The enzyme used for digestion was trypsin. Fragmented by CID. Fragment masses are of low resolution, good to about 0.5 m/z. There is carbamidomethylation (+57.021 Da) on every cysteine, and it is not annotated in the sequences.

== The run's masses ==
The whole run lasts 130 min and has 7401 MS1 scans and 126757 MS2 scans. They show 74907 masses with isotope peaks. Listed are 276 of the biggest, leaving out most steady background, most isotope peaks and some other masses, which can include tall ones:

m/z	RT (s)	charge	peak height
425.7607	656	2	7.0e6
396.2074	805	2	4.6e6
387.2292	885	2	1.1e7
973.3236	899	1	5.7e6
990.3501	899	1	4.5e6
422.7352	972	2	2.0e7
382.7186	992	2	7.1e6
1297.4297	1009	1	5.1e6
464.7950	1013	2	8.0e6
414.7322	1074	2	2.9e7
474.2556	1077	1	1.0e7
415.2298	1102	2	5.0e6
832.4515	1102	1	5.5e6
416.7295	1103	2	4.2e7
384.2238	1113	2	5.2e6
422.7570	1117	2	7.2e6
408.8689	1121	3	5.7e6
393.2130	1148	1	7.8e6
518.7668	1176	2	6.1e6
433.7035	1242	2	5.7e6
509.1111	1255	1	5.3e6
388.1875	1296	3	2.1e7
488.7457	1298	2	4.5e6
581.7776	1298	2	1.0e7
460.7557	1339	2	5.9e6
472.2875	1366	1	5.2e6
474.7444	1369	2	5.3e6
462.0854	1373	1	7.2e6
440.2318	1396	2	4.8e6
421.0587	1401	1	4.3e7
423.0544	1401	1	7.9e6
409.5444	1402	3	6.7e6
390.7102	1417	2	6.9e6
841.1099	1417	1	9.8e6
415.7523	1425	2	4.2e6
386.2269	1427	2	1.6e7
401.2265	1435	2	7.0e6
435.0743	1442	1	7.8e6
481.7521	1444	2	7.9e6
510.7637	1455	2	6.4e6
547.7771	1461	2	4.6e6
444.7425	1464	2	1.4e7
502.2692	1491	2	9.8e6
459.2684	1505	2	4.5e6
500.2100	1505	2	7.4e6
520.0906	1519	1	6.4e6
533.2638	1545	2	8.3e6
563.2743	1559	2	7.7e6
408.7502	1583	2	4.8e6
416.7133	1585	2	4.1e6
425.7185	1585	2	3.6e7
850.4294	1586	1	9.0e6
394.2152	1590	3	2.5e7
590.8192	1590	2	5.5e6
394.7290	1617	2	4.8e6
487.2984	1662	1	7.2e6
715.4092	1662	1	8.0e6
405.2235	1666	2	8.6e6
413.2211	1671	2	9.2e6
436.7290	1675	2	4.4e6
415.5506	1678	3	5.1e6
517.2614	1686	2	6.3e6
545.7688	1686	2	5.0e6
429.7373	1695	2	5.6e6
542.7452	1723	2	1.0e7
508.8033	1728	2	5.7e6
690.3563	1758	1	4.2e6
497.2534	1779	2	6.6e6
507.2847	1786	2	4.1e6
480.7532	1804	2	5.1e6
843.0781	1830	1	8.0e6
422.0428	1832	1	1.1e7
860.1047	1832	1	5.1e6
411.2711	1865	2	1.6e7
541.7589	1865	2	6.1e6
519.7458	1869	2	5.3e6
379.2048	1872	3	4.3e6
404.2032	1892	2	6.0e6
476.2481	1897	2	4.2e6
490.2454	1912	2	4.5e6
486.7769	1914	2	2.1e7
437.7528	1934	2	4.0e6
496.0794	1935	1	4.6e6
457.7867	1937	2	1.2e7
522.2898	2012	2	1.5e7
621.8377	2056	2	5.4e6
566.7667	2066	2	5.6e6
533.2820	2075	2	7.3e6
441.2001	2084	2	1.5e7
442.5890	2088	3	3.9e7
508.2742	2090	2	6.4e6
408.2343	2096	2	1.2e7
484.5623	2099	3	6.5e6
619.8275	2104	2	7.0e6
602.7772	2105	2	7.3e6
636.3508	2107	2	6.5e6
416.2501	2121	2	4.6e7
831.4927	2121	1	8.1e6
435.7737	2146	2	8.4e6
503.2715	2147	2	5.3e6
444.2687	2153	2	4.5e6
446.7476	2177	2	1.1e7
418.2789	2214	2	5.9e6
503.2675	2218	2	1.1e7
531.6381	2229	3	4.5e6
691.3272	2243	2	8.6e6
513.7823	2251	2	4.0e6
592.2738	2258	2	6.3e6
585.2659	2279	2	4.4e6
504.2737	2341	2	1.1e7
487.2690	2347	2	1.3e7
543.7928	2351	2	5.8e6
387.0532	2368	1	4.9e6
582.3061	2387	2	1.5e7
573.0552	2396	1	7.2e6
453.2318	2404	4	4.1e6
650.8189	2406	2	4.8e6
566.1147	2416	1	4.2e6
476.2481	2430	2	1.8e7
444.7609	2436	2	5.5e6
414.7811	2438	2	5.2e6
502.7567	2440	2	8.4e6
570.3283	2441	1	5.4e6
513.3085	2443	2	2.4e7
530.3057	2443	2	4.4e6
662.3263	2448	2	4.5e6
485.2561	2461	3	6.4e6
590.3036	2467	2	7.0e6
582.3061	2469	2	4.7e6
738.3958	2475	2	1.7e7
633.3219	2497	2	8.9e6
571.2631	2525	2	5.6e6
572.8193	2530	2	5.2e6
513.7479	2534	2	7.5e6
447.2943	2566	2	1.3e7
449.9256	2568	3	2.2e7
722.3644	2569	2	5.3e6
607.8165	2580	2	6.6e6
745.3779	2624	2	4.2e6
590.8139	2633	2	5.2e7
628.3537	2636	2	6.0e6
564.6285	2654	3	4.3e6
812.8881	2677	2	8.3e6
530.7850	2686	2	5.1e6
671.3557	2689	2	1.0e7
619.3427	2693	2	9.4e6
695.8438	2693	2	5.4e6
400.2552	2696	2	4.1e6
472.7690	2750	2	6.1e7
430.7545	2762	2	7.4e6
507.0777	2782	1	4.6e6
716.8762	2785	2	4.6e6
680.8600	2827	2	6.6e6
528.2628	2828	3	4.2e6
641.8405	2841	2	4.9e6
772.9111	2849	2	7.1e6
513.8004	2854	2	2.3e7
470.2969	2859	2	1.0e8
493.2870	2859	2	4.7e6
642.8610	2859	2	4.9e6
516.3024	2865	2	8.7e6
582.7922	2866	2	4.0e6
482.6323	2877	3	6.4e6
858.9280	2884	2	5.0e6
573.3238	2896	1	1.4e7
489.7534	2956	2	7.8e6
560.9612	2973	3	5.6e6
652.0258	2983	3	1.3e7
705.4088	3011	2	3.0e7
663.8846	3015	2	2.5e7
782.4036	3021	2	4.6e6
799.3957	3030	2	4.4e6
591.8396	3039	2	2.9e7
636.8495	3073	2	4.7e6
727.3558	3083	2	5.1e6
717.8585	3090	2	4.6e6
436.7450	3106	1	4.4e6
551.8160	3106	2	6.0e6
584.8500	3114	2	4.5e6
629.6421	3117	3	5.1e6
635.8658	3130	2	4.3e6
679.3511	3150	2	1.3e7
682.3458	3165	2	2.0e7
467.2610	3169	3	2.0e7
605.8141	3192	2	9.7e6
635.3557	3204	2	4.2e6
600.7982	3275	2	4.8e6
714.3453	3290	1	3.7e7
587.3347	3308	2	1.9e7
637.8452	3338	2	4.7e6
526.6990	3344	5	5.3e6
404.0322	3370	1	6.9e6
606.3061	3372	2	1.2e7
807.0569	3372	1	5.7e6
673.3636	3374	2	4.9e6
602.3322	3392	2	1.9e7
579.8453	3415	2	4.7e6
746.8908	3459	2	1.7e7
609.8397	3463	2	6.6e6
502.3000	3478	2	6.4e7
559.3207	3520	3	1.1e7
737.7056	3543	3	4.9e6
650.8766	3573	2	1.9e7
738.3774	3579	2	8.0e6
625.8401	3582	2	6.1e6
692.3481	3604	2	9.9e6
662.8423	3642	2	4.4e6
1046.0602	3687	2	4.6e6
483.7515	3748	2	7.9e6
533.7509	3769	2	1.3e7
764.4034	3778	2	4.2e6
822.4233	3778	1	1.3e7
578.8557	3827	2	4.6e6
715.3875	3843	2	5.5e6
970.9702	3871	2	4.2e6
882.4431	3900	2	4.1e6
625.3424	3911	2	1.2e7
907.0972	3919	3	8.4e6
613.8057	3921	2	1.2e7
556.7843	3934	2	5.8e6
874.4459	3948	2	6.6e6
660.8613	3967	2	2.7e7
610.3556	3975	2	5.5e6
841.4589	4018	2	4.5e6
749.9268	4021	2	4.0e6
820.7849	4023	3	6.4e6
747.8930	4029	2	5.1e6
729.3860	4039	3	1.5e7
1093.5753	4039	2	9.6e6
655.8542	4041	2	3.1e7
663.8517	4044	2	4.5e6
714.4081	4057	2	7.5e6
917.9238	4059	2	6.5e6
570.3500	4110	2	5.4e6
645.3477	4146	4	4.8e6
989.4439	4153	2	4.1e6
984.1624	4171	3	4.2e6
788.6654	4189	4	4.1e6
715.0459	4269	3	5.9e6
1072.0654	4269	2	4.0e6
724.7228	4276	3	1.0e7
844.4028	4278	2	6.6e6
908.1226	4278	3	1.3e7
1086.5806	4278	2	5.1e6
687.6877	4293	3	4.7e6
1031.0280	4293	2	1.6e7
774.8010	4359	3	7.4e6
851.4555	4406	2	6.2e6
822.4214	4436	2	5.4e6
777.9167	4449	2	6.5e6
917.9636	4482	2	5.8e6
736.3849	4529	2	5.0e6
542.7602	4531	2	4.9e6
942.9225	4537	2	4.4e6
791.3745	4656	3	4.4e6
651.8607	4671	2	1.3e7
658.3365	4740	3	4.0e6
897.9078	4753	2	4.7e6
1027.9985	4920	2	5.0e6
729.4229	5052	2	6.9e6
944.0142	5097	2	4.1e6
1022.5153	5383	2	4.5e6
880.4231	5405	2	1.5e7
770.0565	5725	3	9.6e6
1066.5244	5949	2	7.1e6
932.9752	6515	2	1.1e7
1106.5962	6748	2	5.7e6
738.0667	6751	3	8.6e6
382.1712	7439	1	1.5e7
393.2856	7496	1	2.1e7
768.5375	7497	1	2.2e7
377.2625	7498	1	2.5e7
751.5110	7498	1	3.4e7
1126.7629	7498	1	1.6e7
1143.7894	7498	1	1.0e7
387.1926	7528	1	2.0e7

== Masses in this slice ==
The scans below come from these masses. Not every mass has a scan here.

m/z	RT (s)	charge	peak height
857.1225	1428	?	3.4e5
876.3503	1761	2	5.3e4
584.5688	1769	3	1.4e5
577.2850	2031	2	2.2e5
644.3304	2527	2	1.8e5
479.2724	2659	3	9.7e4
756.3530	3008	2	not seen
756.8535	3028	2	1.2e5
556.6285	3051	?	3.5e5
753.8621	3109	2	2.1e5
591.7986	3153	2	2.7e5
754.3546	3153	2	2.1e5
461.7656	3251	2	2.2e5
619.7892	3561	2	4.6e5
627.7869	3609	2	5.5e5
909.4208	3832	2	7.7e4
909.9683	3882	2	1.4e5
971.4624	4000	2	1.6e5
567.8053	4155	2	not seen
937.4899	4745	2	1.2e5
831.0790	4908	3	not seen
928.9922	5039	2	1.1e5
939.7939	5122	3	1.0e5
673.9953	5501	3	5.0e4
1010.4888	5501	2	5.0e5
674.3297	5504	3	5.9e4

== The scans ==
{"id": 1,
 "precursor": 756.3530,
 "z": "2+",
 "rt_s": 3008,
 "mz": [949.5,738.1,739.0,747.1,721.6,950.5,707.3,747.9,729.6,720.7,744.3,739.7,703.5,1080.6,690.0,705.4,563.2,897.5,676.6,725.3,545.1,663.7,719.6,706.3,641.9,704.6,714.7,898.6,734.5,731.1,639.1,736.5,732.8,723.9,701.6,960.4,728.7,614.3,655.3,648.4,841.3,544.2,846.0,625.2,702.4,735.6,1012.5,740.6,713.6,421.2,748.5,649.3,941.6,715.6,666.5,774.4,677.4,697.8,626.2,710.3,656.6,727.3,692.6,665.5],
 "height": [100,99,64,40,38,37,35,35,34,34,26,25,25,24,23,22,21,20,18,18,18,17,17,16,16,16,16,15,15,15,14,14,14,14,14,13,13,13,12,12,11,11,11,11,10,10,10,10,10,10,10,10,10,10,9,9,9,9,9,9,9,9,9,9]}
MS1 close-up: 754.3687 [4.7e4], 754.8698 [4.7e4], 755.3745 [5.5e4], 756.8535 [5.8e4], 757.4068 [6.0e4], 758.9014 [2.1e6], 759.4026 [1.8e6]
Top hit: GCTLMPNIGYGSNK
Est. probability: 90%
Fragment annotation: b5-H2O 545.1; b5 563.2; y6 625.2; y7 738.1; parent-H2O^2 747.1; b7 774.4; y9 949.5; y9 isotope 950.5; y10 1080.6

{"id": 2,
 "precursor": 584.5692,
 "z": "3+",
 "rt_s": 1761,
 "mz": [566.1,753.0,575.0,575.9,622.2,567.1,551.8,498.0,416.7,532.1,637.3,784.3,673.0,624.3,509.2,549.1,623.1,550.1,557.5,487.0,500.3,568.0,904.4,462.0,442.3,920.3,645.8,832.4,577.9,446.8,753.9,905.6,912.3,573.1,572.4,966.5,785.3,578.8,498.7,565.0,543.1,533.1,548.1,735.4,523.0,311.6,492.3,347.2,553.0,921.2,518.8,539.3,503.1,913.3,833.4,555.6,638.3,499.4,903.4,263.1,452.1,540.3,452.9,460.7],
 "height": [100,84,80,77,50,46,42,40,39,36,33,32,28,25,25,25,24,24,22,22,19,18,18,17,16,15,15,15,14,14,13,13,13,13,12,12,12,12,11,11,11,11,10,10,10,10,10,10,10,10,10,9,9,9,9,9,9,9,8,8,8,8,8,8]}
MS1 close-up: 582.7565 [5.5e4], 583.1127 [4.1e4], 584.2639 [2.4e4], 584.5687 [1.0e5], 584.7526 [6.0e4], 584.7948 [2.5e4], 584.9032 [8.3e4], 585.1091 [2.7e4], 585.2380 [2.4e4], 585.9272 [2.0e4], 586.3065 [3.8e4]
Top hit: SCCPHDYPICDTAR
Est. probability: 99%
Fragment annotation: y3 347.2; y7^2 or y10^3 416.7; b7^2 460.7; y4 462.0; y8^2 498.0; b8^2 509.2; b9^2 566.1; y5 622.2; y5 isotope 623.1; y10^2 or b5-H2O 624.3; b10^2 645.8; y11^2 673.0; y6 735.4; y12^2 753.0; y7 832.4; y7 isotope 833.4; b7 920.3; b7 isotope 921.2

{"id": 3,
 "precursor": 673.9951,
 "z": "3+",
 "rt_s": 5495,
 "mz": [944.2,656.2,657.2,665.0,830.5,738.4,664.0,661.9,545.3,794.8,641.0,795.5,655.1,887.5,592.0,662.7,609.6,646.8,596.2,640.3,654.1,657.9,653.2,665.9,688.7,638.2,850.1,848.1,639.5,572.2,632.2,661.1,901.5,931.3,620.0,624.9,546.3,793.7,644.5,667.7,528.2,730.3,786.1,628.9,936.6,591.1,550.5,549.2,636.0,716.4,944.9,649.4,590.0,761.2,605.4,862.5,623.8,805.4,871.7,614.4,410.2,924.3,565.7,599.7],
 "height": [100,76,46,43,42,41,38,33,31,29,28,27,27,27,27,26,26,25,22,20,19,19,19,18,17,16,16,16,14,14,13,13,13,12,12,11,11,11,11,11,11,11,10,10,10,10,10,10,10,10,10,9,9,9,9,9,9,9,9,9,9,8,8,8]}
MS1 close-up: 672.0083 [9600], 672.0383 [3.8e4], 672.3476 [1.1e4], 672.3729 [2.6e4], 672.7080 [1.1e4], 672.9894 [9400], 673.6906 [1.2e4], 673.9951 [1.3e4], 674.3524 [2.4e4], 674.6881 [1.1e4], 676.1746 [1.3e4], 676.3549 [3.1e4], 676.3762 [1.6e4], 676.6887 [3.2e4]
Top hit: DLGGTSTTQEVTDAVIANLD
Est. probability: 90%
Fragment annotation: y5 545.3; y5 isotope 546.3; b7 632.2; b15^2 738.4; y8 or b17^2 830.5; y9 931.3; b19^2 944.2

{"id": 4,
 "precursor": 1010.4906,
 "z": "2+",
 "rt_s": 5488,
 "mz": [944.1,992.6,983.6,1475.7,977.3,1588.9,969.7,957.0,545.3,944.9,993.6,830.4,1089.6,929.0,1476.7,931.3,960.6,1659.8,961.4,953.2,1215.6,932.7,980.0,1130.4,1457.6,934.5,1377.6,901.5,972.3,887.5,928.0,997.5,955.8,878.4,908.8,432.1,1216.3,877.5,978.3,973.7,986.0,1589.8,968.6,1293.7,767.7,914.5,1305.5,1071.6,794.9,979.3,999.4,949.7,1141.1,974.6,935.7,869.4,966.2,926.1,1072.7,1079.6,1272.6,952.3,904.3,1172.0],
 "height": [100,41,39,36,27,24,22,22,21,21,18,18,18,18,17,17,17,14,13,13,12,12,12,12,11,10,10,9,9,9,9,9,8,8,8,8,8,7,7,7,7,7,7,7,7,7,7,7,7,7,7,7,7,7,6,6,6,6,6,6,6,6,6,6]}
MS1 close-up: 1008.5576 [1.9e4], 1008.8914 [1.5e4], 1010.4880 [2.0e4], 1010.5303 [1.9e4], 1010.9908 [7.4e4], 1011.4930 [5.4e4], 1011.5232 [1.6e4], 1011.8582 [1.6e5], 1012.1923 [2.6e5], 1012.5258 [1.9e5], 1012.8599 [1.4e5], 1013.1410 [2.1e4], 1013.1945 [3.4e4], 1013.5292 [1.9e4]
Top hit: DLGGTSTTQEVTDAVIANLD
Est. probability: 90%
Fragment annotation: y4 432.1; y5 545.3; y8 830.4; y9-NH3 914.5; y9 931.3; b11-H2O 1071.6; b11 1089.6; b13 1305.5; b15-H2O 1457.6; b15 1475.7; b15 isotope 1476.7; b16 1588.9; b16 isotope 1589.8; b17 1659.8

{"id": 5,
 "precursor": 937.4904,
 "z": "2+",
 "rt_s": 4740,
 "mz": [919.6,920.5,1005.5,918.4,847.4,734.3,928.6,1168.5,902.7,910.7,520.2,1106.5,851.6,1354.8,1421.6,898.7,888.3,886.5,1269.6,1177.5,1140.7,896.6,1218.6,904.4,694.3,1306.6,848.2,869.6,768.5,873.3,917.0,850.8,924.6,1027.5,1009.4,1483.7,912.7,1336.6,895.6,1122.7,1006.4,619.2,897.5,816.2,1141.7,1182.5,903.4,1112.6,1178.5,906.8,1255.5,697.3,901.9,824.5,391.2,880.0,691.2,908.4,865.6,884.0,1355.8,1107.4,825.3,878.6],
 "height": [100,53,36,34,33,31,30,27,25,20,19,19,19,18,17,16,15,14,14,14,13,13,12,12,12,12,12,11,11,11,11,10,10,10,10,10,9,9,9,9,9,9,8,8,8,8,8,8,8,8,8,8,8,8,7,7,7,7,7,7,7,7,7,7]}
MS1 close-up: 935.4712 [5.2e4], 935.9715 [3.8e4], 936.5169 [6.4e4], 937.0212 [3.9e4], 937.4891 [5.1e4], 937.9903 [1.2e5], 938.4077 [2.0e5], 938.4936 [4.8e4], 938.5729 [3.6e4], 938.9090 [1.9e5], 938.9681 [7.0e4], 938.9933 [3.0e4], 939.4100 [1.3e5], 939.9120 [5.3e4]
Top hit: ILLLDEATSALDVESER
Est. probability: 99%
Fragment annotation: y3 391.2; y4 520.2; y5 619.2; b6 697.3; y6 734.3; b7 768.5; y15^2 824.5; y7 847.4; y7 isotope 848.2; b8-H2O 851.6; b8 869.6; y8 918.4; parent-H2O^2 928.6; y9 1005.5; y9 isotope 1006.4; b10-H2O 1009.4; b10 1027.5; y10 1106.5; y10 isotope 1107.4; a11 1112.6; b11-H2O 1122.7; b11 1140.7; b11 isotope 1141.7; y11 1177.5; y11 isotope 1178.5; y12 1306.6; b13-H2O 1336.6; b13 1354.8; b13 isotope 1355.8; y13 1421.6; b14 1483.7

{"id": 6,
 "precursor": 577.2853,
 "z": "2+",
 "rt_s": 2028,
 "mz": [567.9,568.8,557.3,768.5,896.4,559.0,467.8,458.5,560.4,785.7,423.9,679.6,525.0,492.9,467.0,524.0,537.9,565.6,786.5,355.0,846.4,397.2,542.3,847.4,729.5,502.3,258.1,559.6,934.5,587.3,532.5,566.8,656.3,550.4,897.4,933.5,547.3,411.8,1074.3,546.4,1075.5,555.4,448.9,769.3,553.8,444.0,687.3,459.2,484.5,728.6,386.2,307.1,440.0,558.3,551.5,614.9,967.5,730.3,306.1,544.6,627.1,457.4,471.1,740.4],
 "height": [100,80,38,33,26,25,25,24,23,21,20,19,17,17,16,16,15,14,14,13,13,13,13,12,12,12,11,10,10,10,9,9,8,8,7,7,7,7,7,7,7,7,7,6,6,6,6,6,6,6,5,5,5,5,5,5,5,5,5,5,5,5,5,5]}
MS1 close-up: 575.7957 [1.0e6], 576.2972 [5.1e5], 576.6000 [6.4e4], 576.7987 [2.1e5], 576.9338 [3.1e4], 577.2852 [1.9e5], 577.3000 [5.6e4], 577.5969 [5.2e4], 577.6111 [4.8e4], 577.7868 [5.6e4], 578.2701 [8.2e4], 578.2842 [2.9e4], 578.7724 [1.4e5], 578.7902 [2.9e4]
Top hit: WAQNSGISYK
Est. probability: 95%
Fragment annotation: b2 258.1; b3 386.2; y3 397.2; y8^2 448.9; y5-NH3 550.4; parent-H2O^2 567.9; b5 587.3; b6-NH3 627.1; b7-NH3 740.4; y7 768.5; y8 896.4; y8 isotope 897.4; y9 967.5

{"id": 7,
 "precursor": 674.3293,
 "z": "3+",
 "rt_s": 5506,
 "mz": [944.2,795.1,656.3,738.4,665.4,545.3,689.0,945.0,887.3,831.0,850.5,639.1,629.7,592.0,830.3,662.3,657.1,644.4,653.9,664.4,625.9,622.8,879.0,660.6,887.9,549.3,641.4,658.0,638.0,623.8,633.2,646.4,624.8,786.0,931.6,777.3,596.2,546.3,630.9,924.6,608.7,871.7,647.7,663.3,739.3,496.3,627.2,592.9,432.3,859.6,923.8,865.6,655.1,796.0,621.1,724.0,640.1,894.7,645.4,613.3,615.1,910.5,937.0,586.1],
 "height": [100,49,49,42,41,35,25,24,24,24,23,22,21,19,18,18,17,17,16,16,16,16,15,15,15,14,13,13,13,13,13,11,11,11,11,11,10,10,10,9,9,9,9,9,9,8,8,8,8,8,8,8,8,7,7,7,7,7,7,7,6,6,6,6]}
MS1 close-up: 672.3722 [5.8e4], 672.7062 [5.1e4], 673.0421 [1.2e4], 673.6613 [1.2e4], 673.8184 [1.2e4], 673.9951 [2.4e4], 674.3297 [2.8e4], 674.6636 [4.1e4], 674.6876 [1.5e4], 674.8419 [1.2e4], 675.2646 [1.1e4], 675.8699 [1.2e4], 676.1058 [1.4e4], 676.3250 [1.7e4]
Top hit: DLGGTSTTQEVTDAVIANLD picked at isotope +1
Est. probability: 90%
Fragment annotation: y4 432.3; y5 545.3; y5 isotope 546.3; y6 644.4; y6 isotope 645.4; b14^2 689.0; b15^2 738.4; b16^2 795.1; y9 931.6; b19^2 944.2

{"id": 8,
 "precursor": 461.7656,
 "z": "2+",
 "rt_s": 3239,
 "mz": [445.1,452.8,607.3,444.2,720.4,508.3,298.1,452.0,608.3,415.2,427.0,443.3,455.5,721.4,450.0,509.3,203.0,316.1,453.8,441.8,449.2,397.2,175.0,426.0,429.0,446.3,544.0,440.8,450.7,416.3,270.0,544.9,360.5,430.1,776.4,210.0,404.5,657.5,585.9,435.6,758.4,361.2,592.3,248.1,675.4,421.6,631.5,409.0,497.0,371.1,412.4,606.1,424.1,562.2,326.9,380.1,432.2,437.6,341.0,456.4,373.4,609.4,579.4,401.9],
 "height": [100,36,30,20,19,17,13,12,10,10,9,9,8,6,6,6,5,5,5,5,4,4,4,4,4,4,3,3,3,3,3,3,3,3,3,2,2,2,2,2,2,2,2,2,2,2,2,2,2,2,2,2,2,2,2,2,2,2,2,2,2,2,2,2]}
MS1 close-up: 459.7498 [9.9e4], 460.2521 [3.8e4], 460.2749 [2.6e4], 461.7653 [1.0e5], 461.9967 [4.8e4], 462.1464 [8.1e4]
Top hit: DSLVFLTK
Est. probability: 99%
Fragment annotation: a2 175.0; b2 203.0; y2 248.1; b3-H2O 298.1; b3 316.1; y3 361.2; b4-H2O 397.2; b4 415.2; b4 isotope 416.3; parent-H2O^2 452.8; y4 508.3; y4 isotope 509.3; b5 562.2; y5 607.3; y5 isotope 608.3; b6 675.4; y6 720.4; y6 isotope 721.4; b7-H2O 758.4; b7 776.4

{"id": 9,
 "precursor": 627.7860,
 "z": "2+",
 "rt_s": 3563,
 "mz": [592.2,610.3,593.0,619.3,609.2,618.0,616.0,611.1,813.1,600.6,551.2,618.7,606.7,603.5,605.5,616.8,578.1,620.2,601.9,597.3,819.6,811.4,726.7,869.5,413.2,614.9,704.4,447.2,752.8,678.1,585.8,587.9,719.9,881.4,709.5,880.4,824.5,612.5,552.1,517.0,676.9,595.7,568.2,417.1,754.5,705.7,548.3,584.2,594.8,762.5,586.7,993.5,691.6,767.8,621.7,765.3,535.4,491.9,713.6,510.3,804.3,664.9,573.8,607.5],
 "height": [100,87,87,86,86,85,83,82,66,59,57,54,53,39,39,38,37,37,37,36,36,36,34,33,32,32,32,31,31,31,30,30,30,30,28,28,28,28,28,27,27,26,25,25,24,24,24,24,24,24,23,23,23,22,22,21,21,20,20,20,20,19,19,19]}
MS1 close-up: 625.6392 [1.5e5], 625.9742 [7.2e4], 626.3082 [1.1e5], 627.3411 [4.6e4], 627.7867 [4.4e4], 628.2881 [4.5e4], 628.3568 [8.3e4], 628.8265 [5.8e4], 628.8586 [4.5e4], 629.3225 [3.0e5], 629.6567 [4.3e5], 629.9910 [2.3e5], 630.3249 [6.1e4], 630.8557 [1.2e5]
Top hit: M[+15.9949]NLDDVFEQK
Est. probability: 90%
Fragment annotation: y4 551.2; y4 isotope 552.1; parent-H2O^2 618.7; b6 704.4; y6 765.3; y7 880.4; y8 993.5

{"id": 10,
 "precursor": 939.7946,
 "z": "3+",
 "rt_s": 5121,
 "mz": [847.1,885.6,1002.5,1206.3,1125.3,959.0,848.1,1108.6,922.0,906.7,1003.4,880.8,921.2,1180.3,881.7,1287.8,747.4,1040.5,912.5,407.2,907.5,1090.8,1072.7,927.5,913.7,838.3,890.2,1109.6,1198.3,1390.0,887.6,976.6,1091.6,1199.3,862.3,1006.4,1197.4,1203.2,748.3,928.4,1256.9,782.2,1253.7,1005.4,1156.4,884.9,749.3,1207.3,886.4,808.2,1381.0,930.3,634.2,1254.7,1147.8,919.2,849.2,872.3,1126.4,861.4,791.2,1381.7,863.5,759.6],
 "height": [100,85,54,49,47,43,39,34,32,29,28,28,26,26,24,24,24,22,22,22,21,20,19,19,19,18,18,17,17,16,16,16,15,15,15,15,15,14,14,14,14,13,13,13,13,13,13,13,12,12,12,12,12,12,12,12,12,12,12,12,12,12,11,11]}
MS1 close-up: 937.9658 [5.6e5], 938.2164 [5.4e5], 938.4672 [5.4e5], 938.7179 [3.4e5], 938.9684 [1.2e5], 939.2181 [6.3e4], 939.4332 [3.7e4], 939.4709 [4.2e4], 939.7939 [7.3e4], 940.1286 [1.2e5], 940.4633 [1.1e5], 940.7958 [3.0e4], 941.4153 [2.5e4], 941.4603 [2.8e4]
Top hit: YECAIGNFGLPQYGGTLQGWVVYPK
Est. probability: 90%
Fragment annotation: y3 407.2; y6 791.2; b7 808.2; y15^2 847.1; b17-H2O^2 912.5; b17^2 921.2; y8 or b18-H2O^2 976.6; y18^2 1005.4; y20^2 1090.8; b10 1125.3; b10 isotope 1126.4; b21^2 1156.4; b22^2 1206.3; b23^2 1287.8

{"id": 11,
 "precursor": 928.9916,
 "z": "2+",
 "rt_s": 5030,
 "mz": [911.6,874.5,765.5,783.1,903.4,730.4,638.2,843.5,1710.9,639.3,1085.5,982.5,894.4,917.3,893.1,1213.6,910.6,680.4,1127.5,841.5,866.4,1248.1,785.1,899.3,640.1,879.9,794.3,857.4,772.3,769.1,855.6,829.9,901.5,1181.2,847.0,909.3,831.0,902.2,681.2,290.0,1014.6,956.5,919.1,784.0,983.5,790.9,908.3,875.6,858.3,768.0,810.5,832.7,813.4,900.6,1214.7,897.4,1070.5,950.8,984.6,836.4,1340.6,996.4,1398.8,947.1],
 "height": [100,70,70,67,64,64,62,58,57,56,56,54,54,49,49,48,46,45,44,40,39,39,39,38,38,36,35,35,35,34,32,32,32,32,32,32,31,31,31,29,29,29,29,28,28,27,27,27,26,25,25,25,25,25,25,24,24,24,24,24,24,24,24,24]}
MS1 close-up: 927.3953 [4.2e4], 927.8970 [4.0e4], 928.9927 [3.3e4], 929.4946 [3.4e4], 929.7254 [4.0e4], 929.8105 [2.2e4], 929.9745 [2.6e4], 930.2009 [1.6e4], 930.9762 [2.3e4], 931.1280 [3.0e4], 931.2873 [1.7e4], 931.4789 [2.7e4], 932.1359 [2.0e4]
Top hit: VVEMGGAQEILNVLEGAK
Est. probability: 99%
Fragment annotation: y7 730.4; y15^2 765.5; b8 772.3; y16^2 829.9; y8 843.5; y17^2 879.9; b9 901.5; y9 956.5; b10-H2O 996.4; b10 1014.6; y10 1085.5; b11 1127.5; y11 1213.6; y11 isotope 1214.7; b13 1340.6; y14 1398.8; b17 1710.9

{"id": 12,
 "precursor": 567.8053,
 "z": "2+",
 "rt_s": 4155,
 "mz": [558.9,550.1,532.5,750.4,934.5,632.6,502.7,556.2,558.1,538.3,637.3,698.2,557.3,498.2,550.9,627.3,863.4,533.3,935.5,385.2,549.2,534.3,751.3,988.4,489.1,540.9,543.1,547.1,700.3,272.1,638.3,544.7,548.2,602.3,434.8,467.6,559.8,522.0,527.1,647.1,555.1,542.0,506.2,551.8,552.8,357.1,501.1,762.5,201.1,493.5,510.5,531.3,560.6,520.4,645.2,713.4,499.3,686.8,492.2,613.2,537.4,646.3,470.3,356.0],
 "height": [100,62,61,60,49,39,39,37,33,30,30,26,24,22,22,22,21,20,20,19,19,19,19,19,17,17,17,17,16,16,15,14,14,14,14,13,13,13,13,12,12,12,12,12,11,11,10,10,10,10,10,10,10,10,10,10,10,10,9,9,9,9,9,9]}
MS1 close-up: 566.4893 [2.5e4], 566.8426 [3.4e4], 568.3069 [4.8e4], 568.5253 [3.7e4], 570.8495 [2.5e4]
Top hit: AEALLDDFLK
Est. probability: 99%
Fragment annotation: b2 201.1; b3 272.1; b4 385.2; b5 498.2; b5 isotope 499.3; y9^2 532.5; parent-H2O^2 558.9; b6 613.2; y5 637.3; y5 isotope 638.3; y6 750.4; y6 isotope 751.3; y7 863.4; y8 934.5; y8 isotope 935.5; b9 988.4

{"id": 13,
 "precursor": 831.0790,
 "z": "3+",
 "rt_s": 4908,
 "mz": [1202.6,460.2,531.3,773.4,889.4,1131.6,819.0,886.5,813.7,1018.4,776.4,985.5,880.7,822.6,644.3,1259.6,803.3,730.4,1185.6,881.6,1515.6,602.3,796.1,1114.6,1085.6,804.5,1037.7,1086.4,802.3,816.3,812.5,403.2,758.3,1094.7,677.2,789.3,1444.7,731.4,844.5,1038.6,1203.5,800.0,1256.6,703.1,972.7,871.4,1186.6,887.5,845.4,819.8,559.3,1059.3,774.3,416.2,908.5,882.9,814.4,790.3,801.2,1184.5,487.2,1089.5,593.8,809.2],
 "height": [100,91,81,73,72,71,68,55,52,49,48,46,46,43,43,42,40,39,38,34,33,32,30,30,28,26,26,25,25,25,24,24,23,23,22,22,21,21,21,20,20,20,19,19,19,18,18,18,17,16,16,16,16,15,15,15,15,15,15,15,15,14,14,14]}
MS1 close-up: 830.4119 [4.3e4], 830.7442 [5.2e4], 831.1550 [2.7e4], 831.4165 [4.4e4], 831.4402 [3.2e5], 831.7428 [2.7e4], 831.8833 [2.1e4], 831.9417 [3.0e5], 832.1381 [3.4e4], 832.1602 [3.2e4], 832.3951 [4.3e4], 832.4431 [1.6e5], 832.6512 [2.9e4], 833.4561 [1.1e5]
Top hit: CLVGEGWSPVFATNQIQDALQR picked at isotope +2
Est. probability: 85%
Alternatives: other [15%]
Fragment annotation: y3 416.2; y4 487.2; b5 559.3; y10^2 593.8; y5 602.3; y12^2 or b13^2 703.1; y6 730.4; y6 isotope 731.4; b7 802.3; y15^2 844.5; b8-H2O or b16-H2O^2 871.4; b16^2 880.7; b8 889.4; b19^2 1037.7; y19^2 1059.3; y9 or b10 1085.6; y10 1186.6

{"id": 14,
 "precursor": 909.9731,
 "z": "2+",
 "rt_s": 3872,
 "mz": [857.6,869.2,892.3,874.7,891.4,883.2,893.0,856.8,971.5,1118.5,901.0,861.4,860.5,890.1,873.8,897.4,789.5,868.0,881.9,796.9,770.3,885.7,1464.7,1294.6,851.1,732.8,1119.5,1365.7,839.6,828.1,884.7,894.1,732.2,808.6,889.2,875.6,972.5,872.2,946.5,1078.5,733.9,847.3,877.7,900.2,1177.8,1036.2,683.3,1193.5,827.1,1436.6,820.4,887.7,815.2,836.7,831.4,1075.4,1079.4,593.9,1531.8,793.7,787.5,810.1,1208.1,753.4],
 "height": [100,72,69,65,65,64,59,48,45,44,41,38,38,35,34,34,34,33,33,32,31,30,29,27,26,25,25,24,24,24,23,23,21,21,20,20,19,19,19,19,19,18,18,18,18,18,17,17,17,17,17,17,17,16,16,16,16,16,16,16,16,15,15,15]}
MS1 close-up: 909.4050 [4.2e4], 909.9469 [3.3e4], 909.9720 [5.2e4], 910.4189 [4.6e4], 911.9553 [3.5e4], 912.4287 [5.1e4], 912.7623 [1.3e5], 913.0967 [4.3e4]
Top hit: GLLVAATDCEPQYIIR
Est. probability: 90%
Fragment annotation: y11^2 683.3; y6 789.5; y15^2 881.9; parent-H2O^2 901.0; y8 1078.5; y8 isotope 1079.4; y9 1193.5; y10 1294.6; y11 1365.7; y12 1436.6; b14 1531.8

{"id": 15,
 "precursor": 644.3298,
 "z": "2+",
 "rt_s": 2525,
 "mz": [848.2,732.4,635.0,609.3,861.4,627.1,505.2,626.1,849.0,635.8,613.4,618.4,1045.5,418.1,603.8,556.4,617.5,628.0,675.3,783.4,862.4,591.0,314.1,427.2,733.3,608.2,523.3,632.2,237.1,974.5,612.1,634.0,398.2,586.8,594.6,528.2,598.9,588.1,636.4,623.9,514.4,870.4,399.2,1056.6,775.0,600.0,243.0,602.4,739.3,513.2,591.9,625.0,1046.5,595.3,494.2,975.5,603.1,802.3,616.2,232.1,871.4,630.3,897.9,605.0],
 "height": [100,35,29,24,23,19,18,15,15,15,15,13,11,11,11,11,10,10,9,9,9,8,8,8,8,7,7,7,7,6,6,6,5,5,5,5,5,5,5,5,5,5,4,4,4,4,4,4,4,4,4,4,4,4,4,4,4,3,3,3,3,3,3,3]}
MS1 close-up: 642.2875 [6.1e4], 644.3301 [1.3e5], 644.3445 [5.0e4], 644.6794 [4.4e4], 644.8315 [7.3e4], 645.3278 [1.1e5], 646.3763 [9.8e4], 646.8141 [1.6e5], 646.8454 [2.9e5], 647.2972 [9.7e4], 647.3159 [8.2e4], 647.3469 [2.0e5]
Top hit: LEALEGGLSGEGR
Est. probability: 99%
Fragment annotation: y2 232.1; b2 243.0; b3 314.1; y4 418.1; b4 427.2; y5 505.2; y11^2 523.3; a5 528.2; b5 556.4; b6-H2O 595.3; b6 613.4; y6 618.4; y7 675.3; y8 732.4; y8 isotope 733.3; b8 783.4; y9 861.4; y9 isotope 862.4; b9 870.4; y10 974.5; y10 isotope 975.5; y11 1045.5; y11 isotope 1046.5; b11 1056.6

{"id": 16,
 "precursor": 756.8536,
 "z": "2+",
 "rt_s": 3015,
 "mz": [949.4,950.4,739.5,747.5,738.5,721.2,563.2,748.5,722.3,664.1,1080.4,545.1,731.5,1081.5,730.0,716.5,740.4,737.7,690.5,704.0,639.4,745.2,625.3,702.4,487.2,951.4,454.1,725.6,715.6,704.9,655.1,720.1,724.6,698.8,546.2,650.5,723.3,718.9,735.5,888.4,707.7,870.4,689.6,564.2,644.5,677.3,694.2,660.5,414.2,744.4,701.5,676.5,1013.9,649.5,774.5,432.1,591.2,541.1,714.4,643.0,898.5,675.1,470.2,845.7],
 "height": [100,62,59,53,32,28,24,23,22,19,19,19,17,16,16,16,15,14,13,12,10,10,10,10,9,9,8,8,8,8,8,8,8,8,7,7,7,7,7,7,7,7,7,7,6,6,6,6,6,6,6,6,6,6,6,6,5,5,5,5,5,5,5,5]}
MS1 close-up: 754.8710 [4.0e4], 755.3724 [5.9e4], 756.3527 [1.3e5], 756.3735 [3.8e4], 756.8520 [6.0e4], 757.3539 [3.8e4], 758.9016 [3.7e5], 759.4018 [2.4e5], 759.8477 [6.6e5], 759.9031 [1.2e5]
Top hit: GCTLMPNIGYGSNK picked at isotope +1
Est. probability: 70%
Alternatives: other [30%]
Fragment annotation: b4-H2O 414.2; b4 432.1; b5-H2O 545.1; b5 563.2; b5 isotope 564.2; y6 625.3; y7 738.5; parent-H2O^2 747.5; b8-NH3 870.4; y9 949.4; y9 isotope 950.4; y10 1080.4; y10 isotope 1081.5

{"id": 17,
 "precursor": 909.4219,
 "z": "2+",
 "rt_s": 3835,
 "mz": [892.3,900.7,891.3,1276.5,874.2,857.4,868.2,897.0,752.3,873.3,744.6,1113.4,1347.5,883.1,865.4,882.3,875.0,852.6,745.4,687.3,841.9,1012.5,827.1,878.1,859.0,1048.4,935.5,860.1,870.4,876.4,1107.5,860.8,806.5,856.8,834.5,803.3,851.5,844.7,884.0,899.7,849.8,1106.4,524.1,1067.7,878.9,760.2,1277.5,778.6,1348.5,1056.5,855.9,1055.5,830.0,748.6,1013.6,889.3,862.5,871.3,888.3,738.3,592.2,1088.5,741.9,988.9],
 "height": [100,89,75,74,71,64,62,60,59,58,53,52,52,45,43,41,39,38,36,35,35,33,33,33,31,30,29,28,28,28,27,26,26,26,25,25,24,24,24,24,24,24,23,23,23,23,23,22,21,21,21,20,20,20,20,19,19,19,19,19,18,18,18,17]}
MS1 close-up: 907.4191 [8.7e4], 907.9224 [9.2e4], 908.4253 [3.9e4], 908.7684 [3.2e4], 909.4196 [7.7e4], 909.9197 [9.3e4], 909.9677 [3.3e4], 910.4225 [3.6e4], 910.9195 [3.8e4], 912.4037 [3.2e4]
Top hit: AGATGLAYTFLCDQDSK
Est. probability: 99%
Fragment annotation: y5 592.2; y6 752.3; b9 806.5; y7 865.4; y16^2 874.2; parent-H2O^2 900.7; b10-H2O 935.5; y8 1012.5; y8 isotope 1013.6; y9 1113.4; y10 1276.5; y10 isotope 1277.5; y11 1347.5; y11 isotope 1348.5

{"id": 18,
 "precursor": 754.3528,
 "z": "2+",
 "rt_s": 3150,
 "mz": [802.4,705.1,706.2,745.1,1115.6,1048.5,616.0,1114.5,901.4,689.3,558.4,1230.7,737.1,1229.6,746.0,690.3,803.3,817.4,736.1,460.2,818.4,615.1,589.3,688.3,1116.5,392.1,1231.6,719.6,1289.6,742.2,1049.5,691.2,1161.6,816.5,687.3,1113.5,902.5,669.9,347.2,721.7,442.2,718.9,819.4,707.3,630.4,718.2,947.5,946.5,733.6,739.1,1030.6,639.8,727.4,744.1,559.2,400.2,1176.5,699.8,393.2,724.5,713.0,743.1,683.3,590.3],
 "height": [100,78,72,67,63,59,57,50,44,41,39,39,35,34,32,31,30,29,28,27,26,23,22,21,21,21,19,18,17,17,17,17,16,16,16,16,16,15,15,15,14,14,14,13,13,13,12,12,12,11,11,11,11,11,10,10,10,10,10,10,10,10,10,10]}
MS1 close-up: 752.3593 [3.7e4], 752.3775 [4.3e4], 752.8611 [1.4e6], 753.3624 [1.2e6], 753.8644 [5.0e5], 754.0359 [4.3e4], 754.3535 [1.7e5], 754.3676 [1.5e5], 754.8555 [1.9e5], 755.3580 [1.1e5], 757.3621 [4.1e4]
Top hit: DNTEFVN[+0.9840]GAVIGDR
Est. probability: 99%
Fragment annotation: y3 347.2; y4 or b4 460.2; b5-H2O or y11^2 589.3; y6 630.4; y12^2 639.8; y7 687.3; b6-H2O 688.3; b6-NH3 689.3; parent-H2O^2 745.1; y8 802.4; y9 901.4; y9 isotope 902.5; y10 1048.5; y10 isotope 1049.5; b11 1161.6

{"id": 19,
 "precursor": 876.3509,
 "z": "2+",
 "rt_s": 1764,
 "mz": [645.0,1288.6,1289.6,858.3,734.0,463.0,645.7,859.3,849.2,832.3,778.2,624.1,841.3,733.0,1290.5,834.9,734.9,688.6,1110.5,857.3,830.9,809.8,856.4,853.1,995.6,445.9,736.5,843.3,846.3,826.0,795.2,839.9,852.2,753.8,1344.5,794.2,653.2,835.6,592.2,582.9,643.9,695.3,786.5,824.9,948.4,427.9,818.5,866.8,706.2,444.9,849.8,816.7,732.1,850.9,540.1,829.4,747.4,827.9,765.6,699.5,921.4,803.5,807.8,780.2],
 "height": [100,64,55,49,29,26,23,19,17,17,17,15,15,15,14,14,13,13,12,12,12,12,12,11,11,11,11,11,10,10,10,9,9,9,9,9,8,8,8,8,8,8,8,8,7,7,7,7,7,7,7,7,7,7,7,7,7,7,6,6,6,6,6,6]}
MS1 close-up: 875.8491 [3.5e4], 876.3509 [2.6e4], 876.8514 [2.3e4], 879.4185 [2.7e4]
Top hit: SCCPHDYPICDTAR
Est. probability: 90%
Fragment annotation: b5-H2O 624.1; b12^2 753.8; y7 832.3; y8 995.6; y9 1110.5; y11 1344.5

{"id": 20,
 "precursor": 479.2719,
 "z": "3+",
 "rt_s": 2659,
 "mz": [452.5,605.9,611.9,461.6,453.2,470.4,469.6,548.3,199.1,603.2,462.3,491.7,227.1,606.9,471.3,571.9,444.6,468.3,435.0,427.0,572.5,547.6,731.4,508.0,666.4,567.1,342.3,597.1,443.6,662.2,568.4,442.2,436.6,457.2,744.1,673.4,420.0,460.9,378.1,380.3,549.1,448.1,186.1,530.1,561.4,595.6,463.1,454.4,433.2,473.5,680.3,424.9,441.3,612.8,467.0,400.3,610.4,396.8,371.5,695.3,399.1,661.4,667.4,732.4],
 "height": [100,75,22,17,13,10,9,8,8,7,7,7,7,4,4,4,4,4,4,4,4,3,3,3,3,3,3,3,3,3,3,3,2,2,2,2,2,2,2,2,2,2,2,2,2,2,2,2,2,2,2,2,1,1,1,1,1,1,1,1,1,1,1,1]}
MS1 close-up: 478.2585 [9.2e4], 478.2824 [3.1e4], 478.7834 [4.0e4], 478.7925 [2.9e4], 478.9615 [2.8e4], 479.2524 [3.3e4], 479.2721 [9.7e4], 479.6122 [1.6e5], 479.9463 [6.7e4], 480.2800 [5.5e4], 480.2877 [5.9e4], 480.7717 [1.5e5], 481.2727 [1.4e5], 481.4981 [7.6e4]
Top hit: NVQGALASAGLGHIK
Est. probability: 99%
Fragment annotation: b3 342.3; y3-NH3 380.3; b5 470.4; b5 isotope 471.3; y12^2 548.3; y13^2 611.9

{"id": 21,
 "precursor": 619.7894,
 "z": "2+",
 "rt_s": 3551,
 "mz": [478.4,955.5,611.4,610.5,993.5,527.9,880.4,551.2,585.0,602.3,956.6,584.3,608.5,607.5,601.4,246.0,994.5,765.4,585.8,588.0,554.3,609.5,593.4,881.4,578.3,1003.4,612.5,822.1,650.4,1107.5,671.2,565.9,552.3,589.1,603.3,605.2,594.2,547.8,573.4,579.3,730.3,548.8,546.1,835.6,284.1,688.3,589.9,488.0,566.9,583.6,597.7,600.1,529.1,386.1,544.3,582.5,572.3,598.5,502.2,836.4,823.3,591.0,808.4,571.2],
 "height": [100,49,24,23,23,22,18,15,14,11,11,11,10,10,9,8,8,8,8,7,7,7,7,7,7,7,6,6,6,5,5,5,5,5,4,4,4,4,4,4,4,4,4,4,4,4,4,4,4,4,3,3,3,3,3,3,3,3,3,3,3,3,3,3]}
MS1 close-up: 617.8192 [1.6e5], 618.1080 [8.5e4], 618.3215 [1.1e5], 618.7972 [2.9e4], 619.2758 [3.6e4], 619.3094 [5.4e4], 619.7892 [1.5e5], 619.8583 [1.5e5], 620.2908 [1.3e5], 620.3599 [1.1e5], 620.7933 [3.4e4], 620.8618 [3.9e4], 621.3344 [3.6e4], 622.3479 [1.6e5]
Relative to scan 9, this peptide measures about 15.99 Da lighter. The peaks in common include scan 9's y4, y6, y7 and y8. Moved by the same mass: that scan's b6 to 688.3.
Top hit: MNLDDVFEQK
Est. probability: 99%
Fragment annotation: b2 246.0; y3-H2O 386.1; y4 551.2; y4 isotope 552.3; b5-H2O 571.2; y5 650.4; b6-NH3 671.2; b6 688.3; y6 765.4; y7 880.4; y7 isotope 881.4; y8 993.5; y8 isotope 994.5; y9 1107.5

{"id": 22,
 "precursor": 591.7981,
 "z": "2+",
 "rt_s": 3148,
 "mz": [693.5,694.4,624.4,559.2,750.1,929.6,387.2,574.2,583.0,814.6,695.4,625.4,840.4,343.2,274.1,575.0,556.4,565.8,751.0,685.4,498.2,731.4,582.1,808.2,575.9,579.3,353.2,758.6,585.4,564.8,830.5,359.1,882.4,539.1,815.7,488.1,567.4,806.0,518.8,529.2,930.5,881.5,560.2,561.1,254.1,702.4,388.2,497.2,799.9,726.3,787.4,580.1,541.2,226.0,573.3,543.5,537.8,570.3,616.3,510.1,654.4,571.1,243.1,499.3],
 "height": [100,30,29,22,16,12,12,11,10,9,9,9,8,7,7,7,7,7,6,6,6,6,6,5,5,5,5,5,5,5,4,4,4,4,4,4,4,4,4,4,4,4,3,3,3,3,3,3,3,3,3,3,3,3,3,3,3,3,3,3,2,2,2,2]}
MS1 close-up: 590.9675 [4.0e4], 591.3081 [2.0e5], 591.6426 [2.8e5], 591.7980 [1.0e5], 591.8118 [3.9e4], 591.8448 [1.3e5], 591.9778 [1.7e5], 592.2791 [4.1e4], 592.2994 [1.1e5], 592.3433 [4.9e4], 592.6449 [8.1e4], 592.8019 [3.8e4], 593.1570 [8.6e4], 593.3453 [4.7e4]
Top hit: DGEWAPALPAR
Est. probability: 90%
Fragment annotation: a3 274.1; y3 343.2; b4 488.1; b5-H2O 541.2; b5 559.2; b5 isotope 560.2; parent-H2O^2 583.0; y6 624.4; y6 isotope 625.4; y7 695.4; b8 840.4; y8 881.5

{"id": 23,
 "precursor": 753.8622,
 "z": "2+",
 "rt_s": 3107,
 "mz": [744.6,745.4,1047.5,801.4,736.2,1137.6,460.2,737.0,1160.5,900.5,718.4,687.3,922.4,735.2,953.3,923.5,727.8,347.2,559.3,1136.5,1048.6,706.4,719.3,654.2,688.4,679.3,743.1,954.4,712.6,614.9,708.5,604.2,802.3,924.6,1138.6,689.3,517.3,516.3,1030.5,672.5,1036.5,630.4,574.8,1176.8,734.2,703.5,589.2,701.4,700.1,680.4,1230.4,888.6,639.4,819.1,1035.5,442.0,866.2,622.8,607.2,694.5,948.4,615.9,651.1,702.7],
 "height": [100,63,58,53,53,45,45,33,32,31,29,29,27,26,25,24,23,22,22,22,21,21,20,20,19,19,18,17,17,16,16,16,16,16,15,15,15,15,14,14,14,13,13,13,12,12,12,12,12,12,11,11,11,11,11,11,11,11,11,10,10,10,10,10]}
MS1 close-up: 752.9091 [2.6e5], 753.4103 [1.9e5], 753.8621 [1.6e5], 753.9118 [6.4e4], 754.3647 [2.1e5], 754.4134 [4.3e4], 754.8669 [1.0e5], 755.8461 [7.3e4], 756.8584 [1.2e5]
Relative to scan 18, this peptide measures about 0.98 Da lighter. The peaks in common include scan 18's y3, y7 and y12^2.
Top hit: DNTEFVNGAVIGDR
Est. probability: 99%
Fragment annotation: y3 347.2; y4 460.2; y5 559.3; b5-H2O 589.2; b5 607.2; y6 or y12-H2O^2 630.4; y12^2 639.4; y7 687.3; b6 706.4; parent-H2O^2 744.6; y8 801.4; y9 900.5; b9 948.4; y10-NH3 or b10-NH3 1030.5; y10 1047.5; y10 isotope 1048.6; b11 1160.5

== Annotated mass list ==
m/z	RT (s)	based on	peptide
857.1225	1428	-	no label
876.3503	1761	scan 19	SCCPHDYPICDTAR
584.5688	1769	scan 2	SCCPHDYPICDTAR
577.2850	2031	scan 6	WAQNSGISYK
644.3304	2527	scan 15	LEALEGGLSGEGR
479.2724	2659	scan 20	NVQGALASAGLGHIK
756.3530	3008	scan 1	GCTLMPNIGYGSNK
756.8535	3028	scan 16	GCTLMPNIGYGSNK picked at isotope +1 (uncertain)
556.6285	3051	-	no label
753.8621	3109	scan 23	DNTEFVNGAVIGDR
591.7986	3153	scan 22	DGEWAPALPAR
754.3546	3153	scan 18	DNTEFVN[+0.9840]GAVIGDR
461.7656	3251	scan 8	DSLVFLTK
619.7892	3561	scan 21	MNLDDVFEQK
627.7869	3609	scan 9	M[+15.9949]NLDDVFEQK
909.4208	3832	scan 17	AGATGLAYTFLCDQDSK
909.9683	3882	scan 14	GLLVAATDCEPQYIIR
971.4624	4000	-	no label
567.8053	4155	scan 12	AEALLDDFLK
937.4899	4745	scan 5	ILLLDEATSALDVESER
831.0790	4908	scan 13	CLVGEGWSPVFATNQIQDALQR picked at isotope +2
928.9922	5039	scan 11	VVEMGGAQEILNVLEGAK
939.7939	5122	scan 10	YECAIGNFGLPQYGGTLQGWVVYPK
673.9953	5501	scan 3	DLGGTSTTQEVTDAVIANLD
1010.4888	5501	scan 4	DLGGTSTTQEVTDAVIANLD
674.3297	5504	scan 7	DLGGTSTTQEVTDAVIANLD picked at isotope +1